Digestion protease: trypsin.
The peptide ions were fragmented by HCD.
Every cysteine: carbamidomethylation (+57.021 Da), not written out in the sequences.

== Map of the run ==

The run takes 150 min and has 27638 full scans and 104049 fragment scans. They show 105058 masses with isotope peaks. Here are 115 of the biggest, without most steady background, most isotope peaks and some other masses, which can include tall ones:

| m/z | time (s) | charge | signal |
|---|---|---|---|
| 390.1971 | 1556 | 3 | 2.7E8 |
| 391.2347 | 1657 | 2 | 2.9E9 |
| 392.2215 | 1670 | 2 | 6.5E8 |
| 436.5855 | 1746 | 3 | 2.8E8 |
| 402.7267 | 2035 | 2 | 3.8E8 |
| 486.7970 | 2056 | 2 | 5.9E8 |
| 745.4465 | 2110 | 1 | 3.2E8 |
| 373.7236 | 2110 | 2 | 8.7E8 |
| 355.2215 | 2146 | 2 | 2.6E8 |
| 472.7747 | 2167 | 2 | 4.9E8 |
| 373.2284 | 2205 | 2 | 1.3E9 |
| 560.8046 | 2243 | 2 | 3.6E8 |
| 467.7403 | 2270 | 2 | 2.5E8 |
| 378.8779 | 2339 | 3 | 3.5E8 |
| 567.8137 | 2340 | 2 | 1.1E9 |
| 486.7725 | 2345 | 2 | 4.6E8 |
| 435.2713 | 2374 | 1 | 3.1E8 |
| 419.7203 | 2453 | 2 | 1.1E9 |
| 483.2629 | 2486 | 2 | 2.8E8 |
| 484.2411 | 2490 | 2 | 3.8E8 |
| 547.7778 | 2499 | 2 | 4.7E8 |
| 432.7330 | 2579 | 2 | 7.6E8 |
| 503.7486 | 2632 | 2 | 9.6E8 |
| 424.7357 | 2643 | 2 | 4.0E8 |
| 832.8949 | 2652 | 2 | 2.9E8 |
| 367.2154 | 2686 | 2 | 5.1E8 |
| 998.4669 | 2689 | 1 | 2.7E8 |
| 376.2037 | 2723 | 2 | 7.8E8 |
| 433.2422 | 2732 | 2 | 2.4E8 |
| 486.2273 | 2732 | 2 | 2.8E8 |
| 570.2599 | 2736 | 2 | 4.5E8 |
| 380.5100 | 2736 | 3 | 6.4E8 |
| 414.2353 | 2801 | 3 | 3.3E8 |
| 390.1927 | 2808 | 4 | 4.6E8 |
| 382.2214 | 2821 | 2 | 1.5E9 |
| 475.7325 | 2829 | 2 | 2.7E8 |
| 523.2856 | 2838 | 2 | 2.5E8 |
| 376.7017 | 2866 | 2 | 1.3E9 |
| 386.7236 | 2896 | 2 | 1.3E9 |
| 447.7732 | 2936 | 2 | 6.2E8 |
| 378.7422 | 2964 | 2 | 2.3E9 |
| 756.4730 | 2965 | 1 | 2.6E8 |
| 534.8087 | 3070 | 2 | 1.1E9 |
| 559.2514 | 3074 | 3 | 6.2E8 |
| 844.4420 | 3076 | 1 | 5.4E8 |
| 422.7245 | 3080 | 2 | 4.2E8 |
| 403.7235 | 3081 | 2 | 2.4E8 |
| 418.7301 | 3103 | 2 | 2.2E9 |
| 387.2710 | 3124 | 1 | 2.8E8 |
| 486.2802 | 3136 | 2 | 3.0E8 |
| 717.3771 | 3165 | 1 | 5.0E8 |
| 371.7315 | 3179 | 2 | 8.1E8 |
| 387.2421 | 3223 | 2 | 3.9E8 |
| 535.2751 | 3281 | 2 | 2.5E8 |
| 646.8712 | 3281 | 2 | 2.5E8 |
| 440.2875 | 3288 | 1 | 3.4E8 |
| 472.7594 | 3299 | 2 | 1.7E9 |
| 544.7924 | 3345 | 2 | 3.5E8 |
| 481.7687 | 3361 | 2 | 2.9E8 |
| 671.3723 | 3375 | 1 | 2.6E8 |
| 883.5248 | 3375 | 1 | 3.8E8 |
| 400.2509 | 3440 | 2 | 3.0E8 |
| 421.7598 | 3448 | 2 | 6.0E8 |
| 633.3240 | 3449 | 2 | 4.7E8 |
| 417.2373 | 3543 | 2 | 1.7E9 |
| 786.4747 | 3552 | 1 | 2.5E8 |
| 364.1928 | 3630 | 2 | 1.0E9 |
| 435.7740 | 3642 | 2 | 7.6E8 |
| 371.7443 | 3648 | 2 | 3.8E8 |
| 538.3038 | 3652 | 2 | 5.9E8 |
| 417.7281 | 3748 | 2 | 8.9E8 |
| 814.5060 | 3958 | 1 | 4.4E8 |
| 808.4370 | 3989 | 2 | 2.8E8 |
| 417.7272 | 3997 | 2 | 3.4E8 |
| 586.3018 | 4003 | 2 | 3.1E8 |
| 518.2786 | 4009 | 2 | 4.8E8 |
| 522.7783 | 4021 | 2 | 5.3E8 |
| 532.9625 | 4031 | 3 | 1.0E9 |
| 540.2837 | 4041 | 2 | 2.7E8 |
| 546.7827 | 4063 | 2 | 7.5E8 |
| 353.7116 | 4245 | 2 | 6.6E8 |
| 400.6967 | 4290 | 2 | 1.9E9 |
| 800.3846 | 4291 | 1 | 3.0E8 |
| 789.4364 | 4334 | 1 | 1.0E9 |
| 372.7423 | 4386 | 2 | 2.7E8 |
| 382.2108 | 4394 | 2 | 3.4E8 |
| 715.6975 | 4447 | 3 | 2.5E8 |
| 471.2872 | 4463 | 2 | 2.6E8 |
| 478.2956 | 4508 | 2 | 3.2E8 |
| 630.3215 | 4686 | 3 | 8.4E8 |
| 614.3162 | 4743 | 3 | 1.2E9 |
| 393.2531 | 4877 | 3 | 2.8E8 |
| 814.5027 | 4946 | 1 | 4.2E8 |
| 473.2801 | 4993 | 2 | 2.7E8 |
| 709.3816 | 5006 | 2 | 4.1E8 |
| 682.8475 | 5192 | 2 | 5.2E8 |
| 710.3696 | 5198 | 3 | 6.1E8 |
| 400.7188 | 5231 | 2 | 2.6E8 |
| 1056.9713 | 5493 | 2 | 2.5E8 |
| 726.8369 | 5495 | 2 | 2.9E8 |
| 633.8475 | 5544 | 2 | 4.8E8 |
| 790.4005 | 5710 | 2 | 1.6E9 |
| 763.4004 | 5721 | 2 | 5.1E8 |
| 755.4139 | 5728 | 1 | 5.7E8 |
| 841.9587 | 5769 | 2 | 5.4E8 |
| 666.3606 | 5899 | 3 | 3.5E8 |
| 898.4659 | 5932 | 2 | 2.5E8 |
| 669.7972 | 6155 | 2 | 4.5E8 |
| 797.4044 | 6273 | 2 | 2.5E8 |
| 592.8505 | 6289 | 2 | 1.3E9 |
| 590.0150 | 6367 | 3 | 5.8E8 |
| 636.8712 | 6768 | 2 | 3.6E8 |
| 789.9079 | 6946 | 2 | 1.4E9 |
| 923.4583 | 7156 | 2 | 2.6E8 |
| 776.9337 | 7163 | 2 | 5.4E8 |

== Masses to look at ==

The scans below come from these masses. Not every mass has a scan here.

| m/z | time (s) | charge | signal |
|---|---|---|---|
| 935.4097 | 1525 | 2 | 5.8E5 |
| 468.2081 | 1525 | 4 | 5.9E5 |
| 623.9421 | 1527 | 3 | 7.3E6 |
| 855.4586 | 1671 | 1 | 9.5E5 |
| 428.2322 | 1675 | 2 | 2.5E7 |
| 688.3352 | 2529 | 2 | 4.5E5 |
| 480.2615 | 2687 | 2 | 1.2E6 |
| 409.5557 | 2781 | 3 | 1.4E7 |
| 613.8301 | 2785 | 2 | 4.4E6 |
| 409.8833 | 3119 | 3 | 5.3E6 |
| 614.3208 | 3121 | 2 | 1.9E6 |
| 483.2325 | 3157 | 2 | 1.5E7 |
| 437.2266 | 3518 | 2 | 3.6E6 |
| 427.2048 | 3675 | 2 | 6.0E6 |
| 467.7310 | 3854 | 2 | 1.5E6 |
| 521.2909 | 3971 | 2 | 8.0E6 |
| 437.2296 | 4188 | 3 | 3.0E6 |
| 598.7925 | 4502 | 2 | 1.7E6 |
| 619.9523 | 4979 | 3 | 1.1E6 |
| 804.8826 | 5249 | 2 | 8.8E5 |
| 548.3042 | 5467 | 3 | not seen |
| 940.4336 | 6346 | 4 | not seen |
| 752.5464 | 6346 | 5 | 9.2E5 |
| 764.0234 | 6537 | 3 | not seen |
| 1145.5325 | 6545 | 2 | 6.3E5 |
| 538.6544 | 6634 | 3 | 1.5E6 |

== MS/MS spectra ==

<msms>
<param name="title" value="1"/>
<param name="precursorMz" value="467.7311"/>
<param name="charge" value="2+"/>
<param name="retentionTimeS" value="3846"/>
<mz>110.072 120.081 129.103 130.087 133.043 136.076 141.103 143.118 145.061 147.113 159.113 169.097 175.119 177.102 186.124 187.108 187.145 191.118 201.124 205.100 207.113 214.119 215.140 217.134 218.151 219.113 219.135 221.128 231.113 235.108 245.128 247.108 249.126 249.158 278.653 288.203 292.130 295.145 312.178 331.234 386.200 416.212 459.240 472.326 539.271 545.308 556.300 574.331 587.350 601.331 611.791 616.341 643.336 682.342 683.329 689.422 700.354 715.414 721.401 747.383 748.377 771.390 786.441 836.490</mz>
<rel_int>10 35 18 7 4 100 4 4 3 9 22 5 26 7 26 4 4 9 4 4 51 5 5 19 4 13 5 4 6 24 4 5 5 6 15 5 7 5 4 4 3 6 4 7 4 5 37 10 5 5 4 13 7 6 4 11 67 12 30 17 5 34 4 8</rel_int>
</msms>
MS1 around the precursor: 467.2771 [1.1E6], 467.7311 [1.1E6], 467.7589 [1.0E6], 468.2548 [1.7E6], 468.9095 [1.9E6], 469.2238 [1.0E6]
Proposed peptide: YAGSPFHR (prob. 99%)
Peak identities: {"136.076": "imm. Y", "700.354": "y6", "207.113": "a2", "556.300": "y4", "120.081": "imm. F", "771.390": "y7", "175.119": "y1", "235.108": "b2", "217.134": "internal PF-CO", "278.653": "y4 2+", "110.072": "imm. H", "292.130": "b3", "643.336": "y5", "682.342": "y6-H2O", "245.128": "internal PF", "312.178": "y2", "539.271": "y4-NH3", "683.329": "y6-NH3", "145.061": "internal GS", "386.200": "y7 2+"}

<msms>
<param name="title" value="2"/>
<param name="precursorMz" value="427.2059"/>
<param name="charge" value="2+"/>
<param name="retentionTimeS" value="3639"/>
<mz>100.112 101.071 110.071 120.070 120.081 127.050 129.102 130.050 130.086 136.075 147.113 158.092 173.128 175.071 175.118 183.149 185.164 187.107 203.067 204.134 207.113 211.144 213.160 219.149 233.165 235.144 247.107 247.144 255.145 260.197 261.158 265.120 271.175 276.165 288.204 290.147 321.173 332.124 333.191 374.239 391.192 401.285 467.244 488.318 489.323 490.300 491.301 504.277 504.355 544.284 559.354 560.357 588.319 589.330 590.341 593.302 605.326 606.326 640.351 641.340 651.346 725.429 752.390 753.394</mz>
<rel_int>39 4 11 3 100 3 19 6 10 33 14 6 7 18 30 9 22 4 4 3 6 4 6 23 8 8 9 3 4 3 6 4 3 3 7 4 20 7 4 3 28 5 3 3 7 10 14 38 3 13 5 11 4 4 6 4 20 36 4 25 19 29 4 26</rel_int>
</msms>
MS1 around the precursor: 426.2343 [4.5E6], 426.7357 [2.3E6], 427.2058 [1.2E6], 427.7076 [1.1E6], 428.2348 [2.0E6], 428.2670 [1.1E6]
Proposed peptide: DSFLTDR (prob. 99%)
Peak identities: {"120.081": "imm. F", "504.277": "y4", "175.118": "y1", "391.192": "y3", "651.346": "y5", "175.071": "a2", "332.124": "b3-H2O", "158.092": "y1-NH3", "203.067": "b2", "290.147": "y2"}

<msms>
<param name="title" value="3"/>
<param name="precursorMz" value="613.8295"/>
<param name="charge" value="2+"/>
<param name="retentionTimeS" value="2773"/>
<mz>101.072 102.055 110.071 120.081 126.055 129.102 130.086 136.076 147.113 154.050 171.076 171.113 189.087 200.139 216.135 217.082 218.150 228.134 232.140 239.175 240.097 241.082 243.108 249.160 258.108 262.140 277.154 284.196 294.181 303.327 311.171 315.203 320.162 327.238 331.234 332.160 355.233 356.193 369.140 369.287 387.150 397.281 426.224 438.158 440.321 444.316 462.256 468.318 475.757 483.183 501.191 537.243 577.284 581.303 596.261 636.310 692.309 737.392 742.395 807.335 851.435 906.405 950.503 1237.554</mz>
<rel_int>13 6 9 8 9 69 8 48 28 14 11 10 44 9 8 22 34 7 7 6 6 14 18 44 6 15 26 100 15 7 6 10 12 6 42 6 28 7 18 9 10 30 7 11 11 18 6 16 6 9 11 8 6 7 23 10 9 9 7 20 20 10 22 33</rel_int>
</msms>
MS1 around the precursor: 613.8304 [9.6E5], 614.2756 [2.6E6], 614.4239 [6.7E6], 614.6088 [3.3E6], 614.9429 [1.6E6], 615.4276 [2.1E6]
Proposed peptide: YLVNGVHEPAK (prob. 99%)
Peak identities: {"129.102": "y1-H2O", "136.076": "imm. Y", "249.160": "a2", "218.150": "y2", "147.113": "y1", "277.154": "b2", "950.503": "y9", "851.435": "y8", "315.203": "y3", "110.071": "imm. H", "737.392": "y7", "200.139": "y2-H2O", "130.086": "y1-NH3", "581.303": "y5", "426.224": "y8 2+", "102.055": "imm. E", "475.757": "y9 2+"}
Further peaks fit a co-eluting peptide: SEDGSKPAYVDDDTVDK, 3+, precursor 614.27. Ions: b2 217.082, y2 262.140, y4 462.256, y5 577.284, y6 692.309, y7 807.335, y8 906.405, y11 1237.554

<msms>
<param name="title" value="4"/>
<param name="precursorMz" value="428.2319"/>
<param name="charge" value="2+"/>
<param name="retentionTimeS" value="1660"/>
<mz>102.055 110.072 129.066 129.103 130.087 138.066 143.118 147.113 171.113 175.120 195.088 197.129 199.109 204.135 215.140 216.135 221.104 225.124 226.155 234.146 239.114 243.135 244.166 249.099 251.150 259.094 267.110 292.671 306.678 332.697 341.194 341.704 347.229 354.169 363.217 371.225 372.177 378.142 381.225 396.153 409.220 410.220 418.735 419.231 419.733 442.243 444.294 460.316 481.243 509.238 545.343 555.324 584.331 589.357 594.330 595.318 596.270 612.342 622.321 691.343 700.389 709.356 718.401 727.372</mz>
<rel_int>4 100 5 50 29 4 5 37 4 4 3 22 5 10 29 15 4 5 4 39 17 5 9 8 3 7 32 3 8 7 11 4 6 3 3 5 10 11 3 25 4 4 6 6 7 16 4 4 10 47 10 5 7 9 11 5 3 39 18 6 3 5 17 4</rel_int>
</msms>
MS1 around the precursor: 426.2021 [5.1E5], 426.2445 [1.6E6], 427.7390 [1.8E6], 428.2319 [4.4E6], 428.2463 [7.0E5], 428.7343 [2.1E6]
Proposed peptide: HEELLSK (prob. 99%)
Peak identities: {"110.072": "imm. H", "129.103": "y1-H2O", "509.238": "b4", "234.146": "y2", "147.113": "y1", "267.110": "b2", "215.140": "internal EL-CO", "130.087": "y1-NH3", "396.153": "b3", "622.321": "b5", "239.114": "a2", "718.401": "y6", "216.135": "y2-H2O", "378.142": "b3-H2O", "594.330": "a5", "372.177": "internal EEL", "481.243": "a4", "589.357": "y5", "249.099": "b2-H2O", "259.094": "internal EE", "347.229": "y3", "419.231": "parent-H2O 2+", "691.343": "b6-H2O", "225.124": "internal EL-H2O", "709.356": "b6", "243.135": "internal EL", "460.316": "y4", "102.055": "imm. E", "354.169": "internal EEL-H2O", "700.389": "y6-H2O"}

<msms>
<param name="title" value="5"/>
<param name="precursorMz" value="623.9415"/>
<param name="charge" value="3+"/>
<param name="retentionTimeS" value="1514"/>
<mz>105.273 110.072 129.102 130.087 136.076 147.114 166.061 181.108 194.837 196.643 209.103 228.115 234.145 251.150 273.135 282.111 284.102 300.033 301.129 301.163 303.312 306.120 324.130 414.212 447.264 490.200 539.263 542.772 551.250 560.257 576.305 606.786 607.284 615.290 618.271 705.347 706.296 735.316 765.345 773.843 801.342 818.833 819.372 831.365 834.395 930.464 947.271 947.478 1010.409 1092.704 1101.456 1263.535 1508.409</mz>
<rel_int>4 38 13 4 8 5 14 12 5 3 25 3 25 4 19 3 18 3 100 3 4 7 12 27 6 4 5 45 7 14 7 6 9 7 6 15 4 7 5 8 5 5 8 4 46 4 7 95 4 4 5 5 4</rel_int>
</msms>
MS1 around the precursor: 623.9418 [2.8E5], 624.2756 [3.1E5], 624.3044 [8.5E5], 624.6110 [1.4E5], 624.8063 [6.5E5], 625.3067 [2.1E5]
Proposed peptide: HADPSVYGGNHNNTGDSK (prob. 90%)
Peak identities: {"110.072": "imm. H", "234.145": "y2", "209.103": "b2", "129.102": "y1-H2O", "181.108": "a2", "324.130": "b3", "607.284": "b6", "773.843": "y15 2+", "136.076": "imm. Y", "735.316": "y7", "306.120": "b3-H2O", "618.271": "parent-NH3 3+", "1263.535": "y12", "818.833": "b16 2+", "765.345": "y15-NH3 2+", "147.114": "y1", "831.365": "y16 2+", "490.200": "b5-H2O", "130.087": "y1-NH3"}
Further peaks fit a co-eluting peptide: YHIEEEGSRK, 2+, precursor 624.30. Ions: b2 301.129, b3 414.212, y4 447.264, b6 801.342, y7 834.395, y8 947.478

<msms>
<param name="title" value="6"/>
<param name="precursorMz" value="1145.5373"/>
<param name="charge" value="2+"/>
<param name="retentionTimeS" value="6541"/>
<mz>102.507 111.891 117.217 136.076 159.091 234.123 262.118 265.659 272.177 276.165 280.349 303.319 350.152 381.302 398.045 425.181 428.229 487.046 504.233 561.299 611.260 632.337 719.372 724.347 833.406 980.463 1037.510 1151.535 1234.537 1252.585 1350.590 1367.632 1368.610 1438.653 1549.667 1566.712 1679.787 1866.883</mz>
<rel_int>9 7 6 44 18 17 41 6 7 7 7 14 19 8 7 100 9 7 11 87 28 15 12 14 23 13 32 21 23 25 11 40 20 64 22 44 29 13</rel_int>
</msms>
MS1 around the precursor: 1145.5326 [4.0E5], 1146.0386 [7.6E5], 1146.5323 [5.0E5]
Proposed peptide: NFYWLQADTNGFNSAPSTTR (prob. 99%)
Peak identities: {"425.181": "b3", "561.299": "y5", "1438.653": "y14", "1566.712": "y15", "136.076": "imm. Y", "262.118": "b2", "1367.632": "y13", "1037.510": "y10", "1679.787": "y16", "611.260": "b4", "1252.585": "y12", "833.406": "y8", "1549.667": "y15-NH3", "1151.535": "y11", "159.091": "imm. W", "234.123": "a2", "632.337": "y6", "724.347": "b5", "980.463": "y9", "719.372": "y7", "1350.590": "y13-NH3", "428.229": "internal WLQ", "276.165": "y2"}

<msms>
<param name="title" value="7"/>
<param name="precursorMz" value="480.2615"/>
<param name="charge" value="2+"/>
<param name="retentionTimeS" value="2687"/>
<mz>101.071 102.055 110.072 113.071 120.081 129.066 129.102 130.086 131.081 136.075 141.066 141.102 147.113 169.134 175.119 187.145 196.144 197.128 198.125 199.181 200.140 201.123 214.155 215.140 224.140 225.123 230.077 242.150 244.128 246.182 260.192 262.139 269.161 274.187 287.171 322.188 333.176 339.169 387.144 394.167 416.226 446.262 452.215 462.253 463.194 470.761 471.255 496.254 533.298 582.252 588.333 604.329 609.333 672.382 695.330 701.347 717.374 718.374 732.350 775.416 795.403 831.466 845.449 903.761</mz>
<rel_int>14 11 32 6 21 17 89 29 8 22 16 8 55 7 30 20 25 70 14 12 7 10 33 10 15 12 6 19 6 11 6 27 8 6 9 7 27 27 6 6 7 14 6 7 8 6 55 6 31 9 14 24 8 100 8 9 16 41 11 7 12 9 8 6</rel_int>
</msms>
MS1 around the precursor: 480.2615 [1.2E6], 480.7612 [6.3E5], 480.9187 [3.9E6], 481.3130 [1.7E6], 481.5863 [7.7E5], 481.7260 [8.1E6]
Proposed peptide: QLNASLADK (prob. 99%)
Peak identities: {"129.102": "y1-H2O", "471.255": "parent-H2O 2+", "147.113": "y1", "718.374": "y7", "214.155": "a2", "533.298": "y5", "130.086": "y1-NH3", "339.169": "b3-NH3", "262.139": "y2", "333.176": "y3", "604.329": "y6", "242.150": "b2", "224.140": "b2-H2O", "101.071": "a1", "446.262": "y4", "225.123": "b2-NH3", "795.403": "b8-H2O", "201.123": "internal SL", "831.466": "y8", "701.347": "y7-NH3", "609.333": "b6-H2O", "416.226": "y8 2+", "496.254": "b5-H2O", "244.128": "y2-H2O"}

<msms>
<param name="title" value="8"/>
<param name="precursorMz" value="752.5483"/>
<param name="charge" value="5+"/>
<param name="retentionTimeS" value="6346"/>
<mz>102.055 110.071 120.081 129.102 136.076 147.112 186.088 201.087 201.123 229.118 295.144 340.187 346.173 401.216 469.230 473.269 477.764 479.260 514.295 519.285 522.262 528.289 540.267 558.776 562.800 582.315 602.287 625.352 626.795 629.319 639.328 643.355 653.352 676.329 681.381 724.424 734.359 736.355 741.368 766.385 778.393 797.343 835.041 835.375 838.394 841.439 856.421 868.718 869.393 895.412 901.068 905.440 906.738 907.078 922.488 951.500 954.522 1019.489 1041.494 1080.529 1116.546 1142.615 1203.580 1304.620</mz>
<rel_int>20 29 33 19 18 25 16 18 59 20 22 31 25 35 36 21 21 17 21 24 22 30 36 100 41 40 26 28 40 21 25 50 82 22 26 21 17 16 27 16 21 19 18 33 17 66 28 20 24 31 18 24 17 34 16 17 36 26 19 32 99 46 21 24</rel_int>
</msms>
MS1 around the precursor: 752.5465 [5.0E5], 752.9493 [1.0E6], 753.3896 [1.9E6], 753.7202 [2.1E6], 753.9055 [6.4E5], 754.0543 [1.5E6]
Proposed peptide: DILHFTEGQNTLDEHAVDENEVEEVEHDIPER (prob. 90%)
Peak identities: {"201.123": "a2", "626.795": "y10 2+", "401.216": "y3", "907.078": "y23 3+ 13C", "120.081": "imm. F", "835.375": "y21 3+ 13C", "340.187": "internal IPE", "895.412": "y7", "110.071": "imm. H", "856.421": "b7", "676.329": "y11 2+", "514.295": "y4", "629.319": "y5", "868.718": "y22 3+", "102.055": "imm. E", "229.118": "b2", "797.343": "y20 3+", "1041.494": "b9", "835.041": "y21 3+", "906.738": "y23 3+", "838.394": "b7-H2O", "479.260": "b4", "766.385": "y6"}

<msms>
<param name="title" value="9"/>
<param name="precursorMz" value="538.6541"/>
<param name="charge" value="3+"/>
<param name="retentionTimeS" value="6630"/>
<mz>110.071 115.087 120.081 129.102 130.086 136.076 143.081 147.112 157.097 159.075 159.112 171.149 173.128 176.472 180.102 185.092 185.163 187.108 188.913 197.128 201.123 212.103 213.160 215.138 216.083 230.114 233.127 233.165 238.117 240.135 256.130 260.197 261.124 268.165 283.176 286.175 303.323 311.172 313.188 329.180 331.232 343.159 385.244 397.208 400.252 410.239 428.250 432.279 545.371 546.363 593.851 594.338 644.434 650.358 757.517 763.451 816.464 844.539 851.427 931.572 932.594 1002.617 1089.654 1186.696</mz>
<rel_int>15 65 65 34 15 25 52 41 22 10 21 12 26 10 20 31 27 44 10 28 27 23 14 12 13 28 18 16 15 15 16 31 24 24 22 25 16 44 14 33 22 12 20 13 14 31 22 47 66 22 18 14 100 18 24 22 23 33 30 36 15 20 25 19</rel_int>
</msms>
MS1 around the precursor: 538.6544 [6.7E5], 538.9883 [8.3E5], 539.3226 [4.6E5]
Proposed peptide: AASVVPSASSLVITALK (prob. 99%)
Peak identities: {"644.434": "y6", "545.371": "y5", "115.087": "a2", "143.081": "b2", "432.279": "y4", "187.108": "internal SV", "311.172": "b4-H2O", "147.112": "y1", "931.572": "y9", "129.102": "y1-H2O", "329.180": "b4", "844.539": "y8", "410.239": "b5-H2O", "185.092": "internal PS", "260.197": "y2", "197.128": "internal VP", "230.114": "b3", "201.123": "internal SL", "185.163": "internal LV-CO", "173.128": "internal SL-CO", "1089.654": "y11", "286.175": "internal SVV", "757.517": "y7", "268.165": "internal SVV-H2O", "212.103": "b3-H2O", "763.451": "y16-NH3 2+", "157.097": "internal PS-CO", "331.232": "y3", "428.250": "b5", "159.112": "internal SV-CO", "1002.617": "y10", "385.244": "internal VITA", "1186.696": "y12", "593.851": "y12 2+", "256.130": "internal PSA", "238.117": "internal PSA-H2O", "130.086": "y1-NH3", "400.252": "a5", "213.160": "internal LV", "343.159": "internal PSAS", "215.138": "internal IT", "159.075": "internal AS"}

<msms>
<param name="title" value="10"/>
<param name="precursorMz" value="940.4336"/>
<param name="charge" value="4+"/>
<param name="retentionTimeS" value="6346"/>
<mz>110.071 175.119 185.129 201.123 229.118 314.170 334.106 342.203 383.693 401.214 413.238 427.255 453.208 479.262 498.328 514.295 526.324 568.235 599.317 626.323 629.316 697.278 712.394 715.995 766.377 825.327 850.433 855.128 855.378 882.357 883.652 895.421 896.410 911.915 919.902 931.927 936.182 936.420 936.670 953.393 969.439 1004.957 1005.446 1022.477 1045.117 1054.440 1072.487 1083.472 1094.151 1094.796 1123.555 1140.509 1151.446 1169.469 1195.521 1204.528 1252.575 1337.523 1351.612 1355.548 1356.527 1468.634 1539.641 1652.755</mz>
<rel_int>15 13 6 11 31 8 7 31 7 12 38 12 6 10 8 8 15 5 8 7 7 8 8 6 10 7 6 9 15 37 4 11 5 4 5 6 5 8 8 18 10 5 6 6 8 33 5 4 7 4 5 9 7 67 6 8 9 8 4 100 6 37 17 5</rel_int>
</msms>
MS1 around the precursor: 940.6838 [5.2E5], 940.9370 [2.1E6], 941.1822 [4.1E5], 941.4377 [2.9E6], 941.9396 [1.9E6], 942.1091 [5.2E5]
Same neutral mass as scan 8, in a different charge state and at about the same time. Shared peaks include that scan's b2, b4, y3, y4, y5, y6 and y7.
Proposed peptide: DILHFTEGQNTLDEHAVDENEVEEVEHDIPER (prob. 99%)
Peak identities: {"342.203": "b3", "229.118": "b2", "110.071": "imm. H", "855.378": "y29 4+ 13C", "175.119": "y1", "401.214": "y3", "201.123": "a2", "895.421": "y7", "479.262": "b4", "969.439": "y16 2+", "766.377": "y6", "1252.575": "y10", "855.128": "y29 4+", "514.295": "y4", "1045.117": "y27 3+", "1204.528": "b21 2+", "383.693": "y6 2+", "629.316": "y5", "626.323": "b5", "1094.151": "y28 3+", "715.995": "y18 3+", "1195.521": "y20 2+", "936.182": "parent-NH3 4+", "1123.555": "y9", "1004.957": "y17 2+", "919.902": "y15 2+"}
Further peaks fit a co-eluting peptide: VELALWDTAGQEDYDR, 2+, precursor 940.94. Ions: b4 413.238, y3 453.208, b5 526.324, y4 568.235, y5 697.278, y7 882.357, y8 953.393, y9 1054.440, y10 1169.469, y11 1355.548, y12 1468.634, y14 1652.755

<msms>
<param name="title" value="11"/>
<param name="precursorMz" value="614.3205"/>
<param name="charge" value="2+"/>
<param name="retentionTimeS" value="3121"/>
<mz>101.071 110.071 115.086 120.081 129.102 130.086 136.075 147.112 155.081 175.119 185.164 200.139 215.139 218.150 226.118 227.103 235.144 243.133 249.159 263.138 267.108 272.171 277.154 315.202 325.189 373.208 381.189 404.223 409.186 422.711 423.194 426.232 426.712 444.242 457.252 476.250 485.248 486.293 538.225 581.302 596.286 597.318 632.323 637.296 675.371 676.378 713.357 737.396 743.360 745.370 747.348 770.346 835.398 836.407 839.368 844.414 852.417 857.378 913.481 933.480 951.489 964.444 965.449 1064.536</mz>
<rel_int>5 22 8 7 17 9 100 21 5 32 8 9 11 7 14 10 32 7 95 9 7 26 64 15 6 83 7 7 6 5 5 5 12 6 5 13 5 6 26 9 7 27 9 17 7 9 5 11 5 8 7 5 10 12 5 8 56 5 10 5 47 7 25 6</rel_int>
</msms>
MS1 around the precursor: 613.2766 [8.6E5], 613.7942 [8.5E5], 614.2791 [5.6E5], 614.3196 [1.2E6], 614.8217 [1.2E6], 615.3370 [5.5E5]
Relative to scan 3, the neutral mass is about 0.98 Da heavier. The peaks in common include that scan's b2, y1, y2, y3, y5 and y7. Moved by the same mass, divided by the ion's charge: scan 3's y8 to 852.417, y8 2+ to 426.712, y9 to 951.489, y9 2+ to 476.250.
Proposed peptide: YLVN(deam)GVHEPAK (prob. 98%)
Peak identities: {"136.075": "imm. Y", "249.159": "a2", "277.154": "b2", "852.417": "y8", "951.489": "y9", "110.071": "imm. H", "147.112": "y1", "129.102": "y1-H2O", "315.202": "y3", "476.250": "y9 2+", "426.712": "y8 2+", "737.396": "y7", "835.398": "y8-NH3", "227.103": "internal EP", "581.302": "y5", "130.086": "y1-NH3", "200.139": "y2-H2O", "218.150": "y2", "267.108": "internal HE", "444.242": "y4", "933.480": "y9-H2O", "426.232": "y4-H2O", "423.194": "internal GVHE"}

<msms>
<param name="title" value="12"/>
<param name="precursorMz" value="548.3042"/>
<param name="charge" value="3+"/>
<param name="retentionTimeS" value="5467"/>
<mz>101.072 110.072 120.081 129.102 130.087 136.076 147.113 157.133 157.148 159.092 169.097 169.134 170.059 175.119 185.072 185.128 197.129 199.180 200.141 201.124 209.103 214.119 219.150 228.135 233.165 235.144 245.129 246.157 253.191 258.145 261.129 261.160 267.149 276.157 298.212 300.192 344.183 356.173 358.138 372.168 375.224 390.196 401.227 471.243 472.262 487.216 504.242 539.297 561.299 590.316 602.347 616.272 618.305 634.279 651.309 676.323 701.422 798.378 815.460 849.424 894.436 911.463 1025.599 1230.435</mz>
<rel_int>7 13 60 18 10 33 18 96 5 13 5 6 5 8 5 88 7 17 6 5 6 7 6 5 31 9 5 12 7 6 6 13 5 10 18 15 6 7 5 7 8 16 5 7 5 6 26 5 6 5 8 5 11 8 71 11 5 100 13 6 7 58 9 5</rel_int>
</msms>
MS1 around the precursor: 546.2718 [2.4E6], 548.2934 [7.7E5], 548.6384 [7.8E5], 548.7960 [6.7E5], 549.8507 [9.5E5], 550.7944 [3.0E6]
Proposed peptide: VYAHFPINVNIVEK (prob. 98%)
Peak identities: {"120.081": "imm. F", "136.076": "imm. Y", "129.102": "y1-H2O", "147.113": "y1", "110.072": "imm. H", "815.460": "y7", "618.305": "b5", "130.087": "y1-NH3", "276.157": "y2", "235.144": "a2", "1025.599": "y9", "602.347": "y5", "375.224": "y3", "356.173": "internal AHF", "471.243": "b4", "372.168": "internal YAH", "258.145": "y2-H2O", "701.422": "y6", "245.129": "b2-H2O"}

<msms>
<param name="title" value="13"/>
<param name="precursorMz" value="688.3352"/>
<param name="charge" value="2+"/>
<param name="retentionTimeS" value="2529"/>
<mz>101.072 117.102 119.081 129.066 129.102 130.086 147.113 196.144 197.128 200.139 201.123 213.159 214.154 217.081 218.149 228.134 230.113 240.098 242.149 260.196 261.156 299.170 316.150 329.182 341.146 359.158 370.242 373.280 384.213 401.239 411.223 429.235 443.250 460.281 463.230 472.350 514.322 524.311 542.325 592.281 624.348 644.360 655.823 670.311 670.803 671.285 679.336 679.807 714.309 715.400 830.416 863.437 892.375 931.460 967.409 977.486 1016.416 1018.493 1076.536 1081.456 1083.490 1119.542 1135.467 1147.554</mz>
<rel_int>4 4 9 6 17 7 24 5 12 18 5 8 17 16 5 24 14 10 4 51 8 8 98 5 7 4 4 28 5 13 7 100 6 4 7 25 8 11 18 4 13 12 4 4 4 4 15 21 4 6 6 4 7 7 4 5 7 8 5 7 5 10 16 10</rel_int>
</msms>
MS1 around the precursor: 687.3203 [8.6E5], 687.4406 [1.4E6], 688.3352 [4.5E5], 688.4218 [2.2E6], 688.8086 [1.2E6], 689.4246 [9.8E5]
Proposed peptide: QQTSTDAPLSEAK (prob. 99%)
Peak identities: {"147.113": "y1", "200.139": "y2-H2O", "129.102": "y1-H2O", "679.336": "parent-H2O 2+", "644.360": "y6", "1119.542": "y11", "240.098": "b2-NH3", "1018.493": "y10", "341.146": "b3-NH3", "130.086": "y1-NH3", "931.460": "y9", "830.416": "y8", "715.400": "y7", "218.149": "y2", "201.123": "y2-NH3", "329.182": "y3-H2O", "101.072": "a1", "714.309": "b7-H2O"}

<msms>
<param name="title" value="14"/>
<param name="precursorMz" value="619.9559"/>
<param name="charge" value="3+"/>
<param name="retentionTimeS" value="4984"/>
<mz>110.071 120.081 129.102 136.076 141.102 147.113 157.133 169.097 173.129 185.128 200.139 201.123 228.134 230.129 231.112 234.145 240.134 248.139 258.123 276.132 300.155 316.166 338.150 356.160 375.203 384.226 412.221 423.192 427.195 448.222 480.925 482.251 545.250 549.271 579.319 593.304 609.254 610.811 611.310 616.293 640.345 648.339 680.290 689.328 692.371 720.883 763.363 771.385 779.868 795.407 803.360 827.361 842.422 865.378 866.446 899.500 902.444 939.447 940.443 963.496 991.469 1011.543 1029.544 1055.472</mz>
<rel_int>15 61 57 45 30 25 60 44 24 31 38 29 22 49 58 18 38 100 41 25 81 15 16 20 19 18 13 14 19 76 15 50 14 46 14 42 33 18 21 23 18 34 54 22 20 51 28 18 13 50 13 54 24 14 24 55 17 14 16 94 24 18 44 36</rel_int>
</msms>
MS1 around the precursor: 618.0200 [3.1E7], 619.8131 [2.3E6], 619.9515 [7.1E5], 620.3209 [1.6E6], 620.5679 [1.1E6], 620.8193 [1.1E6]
Proposed peptide: no confident match

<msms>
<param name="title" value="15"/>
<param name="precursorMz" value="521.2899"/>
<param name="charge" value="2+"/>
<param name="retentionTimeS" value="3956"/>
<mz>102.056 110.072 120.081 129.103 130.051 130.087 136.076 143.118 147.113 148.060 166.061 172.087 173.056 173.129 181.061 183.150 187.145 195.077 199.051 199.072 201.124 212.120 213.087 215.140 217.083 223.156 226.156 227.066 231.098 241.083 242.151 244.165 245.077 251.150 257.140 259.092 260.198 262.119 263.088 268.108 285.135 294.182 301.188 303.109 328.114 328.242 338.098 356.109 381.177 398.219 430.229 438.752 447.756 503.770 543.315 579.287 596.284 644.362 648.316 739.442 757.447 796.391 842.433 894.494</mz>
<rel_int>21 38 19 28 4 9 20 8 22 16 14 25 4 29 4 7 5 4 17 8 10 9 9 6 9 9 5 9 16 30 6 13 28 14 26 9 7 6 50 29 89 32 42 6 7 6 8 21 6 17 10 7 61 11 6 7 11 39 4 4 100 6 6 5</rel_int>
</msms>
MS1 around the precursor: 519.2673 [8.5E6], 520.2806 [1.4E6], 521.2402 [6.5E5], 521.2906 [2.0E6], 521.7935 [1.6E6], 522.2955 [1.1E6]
Proposed peptide: FHLTIEGPK (prob. 99%)
Peak identities: {"757.447": "y7", "285.135": "b2", "447.756": "y8 2+", "301.188": "y3", "644.362": "y6", "110.072": "imm. H", "129.103": "y1-H2O", "257.140": "a2", "147.113": "y1", "102.056": "imm. E", "120.081": "imm. F", "398.219": "b3", "251.150": "internal HL", "244.165": "y2", "430.229": "y4", "223.156": "internal HL-CO", "130.087": "y1-NH3", "438.752": "y8-H2O 2+", "543.315": "y5", "215.140": "internal LT", "187.145": "internal LT-CO", "226.156": "y2-H2O", "739.442": "y7-H2O"}

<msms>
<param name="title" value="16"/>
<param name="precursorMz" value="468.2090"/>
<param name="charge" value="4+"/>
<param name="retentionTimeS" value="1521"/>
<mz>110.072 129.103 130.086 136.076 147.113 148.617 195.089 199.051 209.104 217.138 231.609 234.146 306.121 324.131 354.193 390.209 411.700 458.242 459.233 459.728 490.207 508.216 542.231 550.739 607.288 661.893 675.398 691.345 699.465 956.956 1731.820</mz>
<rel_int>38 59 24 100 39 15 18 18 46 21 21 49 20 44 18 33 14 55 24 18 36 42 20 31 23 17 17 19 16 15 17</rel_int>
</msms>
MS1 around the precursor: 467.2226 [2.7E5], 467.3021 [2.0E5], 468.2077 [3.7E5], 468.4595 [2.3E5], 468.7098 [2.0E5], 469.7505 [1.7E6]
The same neutral mass as scan 5, in a different charge state and at about the same time. Shared peaks include that scan's b2, b3, b6, y1 and y2.
Proposed peptide: HADPSVYGGNHNNTGDSK (prob. 90%)
Peak identities: {"136.076": "imm. Y", "129.103": "y1-H2O", "234.146": "y2", "209.104": "b2", "324.131": "b3", "508.216": "b5", "147.113": "y1", "110.072": "imm. H", "490.207": "b5-H2O", "550.739": "y11 2+", "130.086": "y1-NH3", "607.288": "b6", "306.121": "b3-H2O", "542.231": "y11-NH3 2+", "195.089": "y4-NH3 2+"}

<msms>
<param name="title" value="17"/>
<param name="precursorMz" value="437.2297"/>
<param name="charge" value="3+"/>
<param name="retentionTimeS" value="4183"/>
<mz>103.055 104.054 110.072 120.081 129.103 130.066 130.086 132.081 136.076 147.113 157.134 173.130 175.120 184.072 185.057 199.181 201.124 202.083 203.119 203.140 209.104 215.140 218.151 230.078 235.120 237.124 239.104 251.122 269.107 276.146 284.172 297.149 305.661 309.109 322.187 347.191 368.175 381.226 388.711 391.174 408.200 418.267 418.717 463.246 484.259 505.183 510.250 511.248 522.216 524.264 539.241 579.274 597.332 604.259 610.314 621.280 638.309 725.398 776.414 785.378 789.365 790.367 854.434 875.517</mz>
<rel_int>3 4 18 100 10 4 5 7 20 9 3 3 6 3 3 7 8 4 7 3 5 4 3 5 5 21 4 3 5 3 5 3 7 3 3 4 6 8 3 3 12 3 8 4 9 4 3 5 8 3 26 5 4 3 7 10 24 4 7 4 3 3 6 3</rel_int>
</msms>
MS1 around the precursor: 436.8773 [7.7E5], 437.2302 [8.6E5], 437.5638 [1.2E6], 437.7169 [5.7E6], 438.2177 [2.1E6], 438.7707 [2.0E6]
Proposed peptide: NDLLEQLHAEK (prob. 99%)
Peak identities: {"110.072": "imm. H", "129.103": "y1-H2O", "484.259": "y4", "147.113": "y1", "418.717": "y7-H2O 2+", "854.434": "y7", "230.078": "b2", "130.086": "y1-NH3", "347.191": "y3", "597.332": "y5", "725.398": "y6", "202.083": "a2", "130.066": "y2-NH3 2+"}

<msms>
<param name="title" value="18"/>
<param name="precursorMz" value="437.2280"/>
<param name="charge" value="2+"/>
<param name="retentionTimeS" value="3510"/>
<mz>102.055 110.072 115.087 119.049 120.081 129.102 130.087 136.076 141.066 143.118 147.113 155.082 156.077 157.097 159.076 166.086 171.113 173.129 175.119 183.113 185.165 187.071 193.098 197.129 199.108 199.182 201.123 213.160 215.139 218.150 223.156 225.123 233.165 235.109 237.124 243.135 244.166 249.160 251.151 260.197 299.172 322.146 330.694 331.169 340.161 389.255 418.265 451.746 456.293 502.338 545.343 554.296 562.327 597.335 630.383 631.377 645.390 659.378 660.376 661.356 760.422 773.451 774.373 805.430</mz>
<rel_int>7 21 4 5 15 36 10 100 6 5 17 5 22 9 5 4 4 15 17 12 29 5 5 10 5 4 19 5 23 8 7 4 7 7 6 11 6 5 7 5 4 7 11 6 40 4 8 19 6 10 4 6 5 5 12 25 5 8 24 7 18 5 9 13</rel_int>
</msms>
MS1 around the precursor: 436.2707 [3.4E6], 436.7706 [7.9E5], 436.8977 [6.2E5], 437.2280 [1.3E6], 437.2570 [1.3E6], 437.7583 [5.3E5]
Proposed peptide: VGYTLPSH (prob. 95%)
Peak identities: {"136.076": "imm. Y", "340.161": "y3", "129.102": "a2", "156.077": "y1", "110.072": "imm. H", "157.097": "b2", "774.373": "y7", "322.146": "y3-H2O", "554.296": "y5"}

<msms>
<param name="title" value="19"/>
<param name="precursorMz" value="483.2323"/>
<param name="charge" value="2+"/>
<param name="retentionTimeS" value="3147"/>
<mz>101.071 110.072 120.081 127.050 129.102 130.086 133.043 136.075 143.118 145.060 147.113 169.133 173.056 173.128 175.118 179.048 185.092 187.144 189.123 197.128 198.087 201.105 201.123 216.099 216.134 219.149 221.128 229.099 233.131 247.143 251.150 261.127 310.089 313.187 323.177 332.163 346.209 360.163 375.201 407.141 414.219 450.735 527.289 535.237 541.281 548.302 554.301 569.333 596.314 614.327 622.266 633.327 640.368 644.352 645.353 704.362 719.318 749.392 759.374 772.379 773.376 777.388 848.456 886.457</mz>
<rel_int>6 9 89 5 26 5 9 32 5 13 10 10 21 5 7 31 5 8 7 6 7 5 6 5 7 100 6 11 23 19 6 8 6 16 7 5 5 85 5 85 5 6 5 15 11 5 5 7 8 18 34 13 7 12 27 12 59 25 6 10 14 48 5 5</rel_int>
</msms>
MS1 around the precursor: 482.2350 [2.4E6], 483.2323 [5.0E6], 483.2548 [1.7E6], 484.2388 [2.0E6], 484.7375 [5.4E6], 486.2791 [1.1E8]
Proposed peptide: FVPSKPMC (prob. 99%)
Peak identities: {"219.149": "a2", "120.081": "imm. F", "360.163": "y6 2+", "407.141": "y3", "719.318": "y6", "622.266": "y5", "179.048": "y1", "247.143": "b2", "313.187": "internal PSK", "535.237": "y4", "541.281": "internal PSKPM", "229.099": "internal PM", "169.133": "internal VP-CO", "133.043": "imm. C(cam)", "216.134": "internal SK", "310.089": "y2", "197.128": "internal VP", "201.105": "internal PM-CO", "185.092": "internal PS"}

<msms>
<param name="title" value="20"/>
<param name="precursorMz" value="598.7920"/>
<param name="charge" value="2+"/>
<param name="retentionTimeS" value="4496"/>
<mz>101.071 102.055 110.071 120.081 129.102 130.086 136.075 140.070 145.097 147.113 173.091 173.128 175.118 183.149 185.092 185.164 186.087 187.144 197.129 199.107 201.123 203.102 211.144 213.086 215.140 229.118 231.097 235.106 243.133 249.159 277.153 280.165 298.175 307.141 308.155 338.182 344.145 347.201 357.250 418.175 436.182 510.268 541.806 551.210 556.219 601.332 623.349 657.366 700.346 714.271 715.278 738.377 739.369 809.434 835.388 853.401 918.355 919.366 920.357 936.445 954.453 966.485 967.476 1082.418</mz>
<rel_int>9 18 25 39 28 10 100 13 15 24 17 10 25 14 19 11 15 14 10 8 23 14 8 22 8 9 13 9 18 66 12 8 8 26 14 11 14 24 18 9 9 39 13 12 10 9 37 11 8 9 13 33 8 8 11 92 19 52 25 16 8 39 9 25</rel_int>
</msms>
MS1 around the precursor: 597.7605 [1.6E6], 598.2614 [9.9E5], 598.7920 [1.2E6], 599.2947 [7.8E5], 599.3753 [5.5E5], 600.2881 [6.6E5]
Proposed peptide: ETIDDLYTAR (prob. 99%)
Peak identities: {"136.075": "imm. Y", "853.401": "y7", "966.485": "y8", "510.268": "y4", "623.349": "y5", "738.377": "y6", "175.118": "y1", "347.201": "y3", "213.086": "b2-H2O", "102.055": "a1", "344.145": "internal IDD", "203.102": "a2", "231.097": "b2", "835.388": "y7-H2O", "556.219": "b5-H2O"}

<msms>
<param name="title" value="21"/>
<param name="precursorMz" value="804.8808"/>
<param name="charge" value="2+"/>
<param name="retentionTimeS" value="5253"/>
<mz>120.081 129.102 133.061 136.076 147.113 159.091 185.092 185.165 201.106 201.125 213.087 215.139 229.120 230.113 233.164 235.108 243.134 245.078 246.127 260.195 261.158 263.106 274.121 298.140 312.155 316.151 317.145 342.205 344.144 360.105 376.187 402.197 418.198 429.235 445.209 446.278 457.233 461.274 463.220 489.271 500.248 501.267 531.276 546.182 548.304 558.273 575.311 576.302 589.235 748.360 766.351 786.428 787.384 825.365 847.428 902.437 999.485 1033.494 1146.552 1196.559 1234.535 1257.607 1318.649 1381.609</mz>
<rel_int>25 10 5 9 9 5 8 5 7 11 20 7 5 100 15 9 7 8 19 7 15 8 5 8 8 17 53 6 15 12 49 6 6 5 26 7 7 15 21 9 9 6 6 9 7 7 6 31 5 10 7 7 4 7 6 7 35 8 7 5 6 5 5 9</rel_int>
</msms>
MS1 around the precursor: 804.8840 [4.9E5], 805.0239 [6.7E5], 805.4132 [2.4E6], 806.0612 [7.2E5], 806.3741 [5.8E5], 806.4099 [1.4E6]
Proposed peptide: PDVTYADVGGLDMQK (prob. 85%)
Peak identities: {"213.087": "b2", "748.360": "y7", "129.102": "y1-H2O", "147.113": "y1", "136.076": "imm. Y", "312.155": "b3", "1033.494": "y10", "185.092": "a2", "847.428": "y8", "1196.559": "y11"}

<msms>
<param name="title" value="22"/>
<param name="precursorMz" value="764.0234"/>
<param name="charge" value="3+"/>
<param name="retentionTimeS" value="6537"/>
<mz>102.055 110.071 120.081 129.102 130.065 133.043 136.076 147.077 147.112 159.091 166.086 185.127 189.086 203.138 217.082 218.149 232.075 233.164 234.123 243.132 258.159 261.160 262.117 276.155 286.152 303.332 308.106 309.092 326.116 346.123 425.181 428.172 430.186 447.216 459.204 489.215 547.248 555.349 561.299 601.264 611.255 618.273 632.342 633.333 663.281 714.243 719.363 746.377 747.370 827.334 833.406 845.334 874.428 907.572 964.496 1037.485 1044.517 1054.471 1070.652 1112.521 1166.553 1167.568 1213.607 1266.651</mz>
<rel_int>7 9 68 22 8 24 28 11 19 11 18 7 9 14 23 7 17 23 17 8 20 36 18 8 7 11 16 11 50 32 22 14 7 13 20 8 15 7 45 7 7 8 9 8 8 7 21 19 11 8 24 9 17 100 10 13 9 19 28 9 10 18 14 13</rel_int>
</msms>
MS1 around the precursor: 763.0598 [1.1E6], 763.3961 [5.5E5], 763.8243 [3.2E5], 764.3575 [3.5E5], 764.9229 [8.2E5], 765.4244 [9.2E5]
Same neutral mass as scan 6, in a different charge state and at about the same time. Recurring here: scan 6's b2, b3, b4, y5, y6, y7 and y8.
Proposed peptide: NFYWLQADTNGFNSAPSTTR (prob. 90%)
Peak identities: {"120.081": "imm. F", "561.299": "y5", "136.076": "imm. Y", "833.406": "y8", "425.181": "b3", "719.363": "y7", "258.159": "y2-H2O", "262.117": "b2", "234.123": "a2", "1037.485": "y10", "447.216": "y4-NH3", "159.091": "imm. W", "632.342": "y6", "618.273": "y12-NH3 2+", "611.255": "b4"}

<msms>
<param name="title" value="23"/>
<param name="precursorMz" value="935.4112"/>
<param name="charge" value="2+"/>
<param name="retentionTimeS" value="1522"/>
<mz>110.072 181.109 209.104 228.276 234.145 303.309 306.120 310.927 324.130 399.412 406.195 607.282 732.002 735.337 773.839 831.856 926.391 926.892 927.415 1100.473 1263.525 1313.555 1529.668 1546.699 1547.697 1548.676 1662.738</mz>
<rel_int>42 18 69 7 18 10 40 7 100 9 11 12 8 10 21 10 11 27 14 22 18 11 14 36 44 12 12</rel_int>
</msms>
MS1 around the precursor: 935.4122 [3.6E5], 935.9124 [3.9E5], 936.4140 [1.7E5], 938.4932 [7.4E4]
Same neutral mass as scan 16, at another charge and at about the same time. Shared peaks include scan 16's b2, b3, b6 and y2.
Proposed peptide: HADPSVYGGNHNNTGDSK (prob. 90%)
Peak identities: {"324.130": "b3", "209.104": "b2", "1547.697": "y15 13C", "110.072": "imm. H", "306.120": "b3-H2O", "1546.699": "y15", "926.892": "parent-NH3 2+", "1100.473": "y11", "773.839": "y15 2+", "1263.525": "y12", "181.109": "a2", "234.145": "y2", "1529.668": "y15-NH3", "607.282": "b6", "406.195": "y4", "926.391": "parent-H2O 2+", "735.337": "y7"}

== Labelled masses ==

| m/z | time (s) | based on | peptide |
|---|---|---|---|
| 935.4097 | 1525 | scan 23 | HADPSVYGGNHNNTGDSK |
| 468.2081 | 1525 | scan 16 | HADPSVYGGNHNNTGDSK |
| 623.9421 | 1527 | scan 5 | HADPSVYGGNHNNTGDSK |
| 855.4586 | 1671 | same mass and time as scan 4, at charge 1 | HEELLSK |
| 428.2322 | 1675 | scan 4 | HEELLSK |
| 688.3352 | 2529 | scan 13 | QQTSTDAPLSEAK |
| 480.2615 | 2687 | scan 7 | QLNASLADK |
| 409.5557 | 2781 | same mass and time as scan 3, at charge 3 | YLVNGVHEPAK |
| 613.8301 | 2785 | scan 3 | YLVNGVHEPAK |
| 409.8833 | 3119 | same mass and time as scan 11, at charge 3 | YLVN(deam)GVHEPAK |
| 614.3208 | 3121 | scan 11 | YLVN(deam)GVHEPAK |
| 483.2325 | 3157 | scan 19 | FVPSKPMC |
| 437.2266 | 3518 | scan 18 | VGYTLPSH |
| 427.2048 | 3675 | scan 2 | DSFLTDR |
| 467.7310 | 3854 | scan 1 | YAGSPFHR |
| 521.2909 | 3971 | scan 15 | FHLTIEGPK |
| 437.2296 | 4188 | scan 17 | NDLLEQLHAEK |
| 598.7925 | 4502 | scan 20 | ETIDDLYTAR |
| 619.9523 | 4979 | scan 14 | no label |
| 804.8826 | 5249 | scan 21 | PDVTYADVGGLDMQK |
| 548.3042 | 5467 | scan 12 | VYAHFPINVNIVEK |
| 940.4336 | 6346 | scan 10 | DILHFTEGQNTLDEHAVDENEVEEVEHDIPER |
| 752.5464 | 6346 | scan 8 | DILHFTEGQNTLDEHAVDENEVEEVEHDIPER |
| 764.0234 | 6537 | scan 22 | NFYWLQADTNGFNSAPSTTR |
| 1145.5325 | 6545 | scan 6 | NFYWLQADTNGFNSAPSTTR |
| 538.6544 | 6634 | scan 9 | AASVVPSASSLVITALK |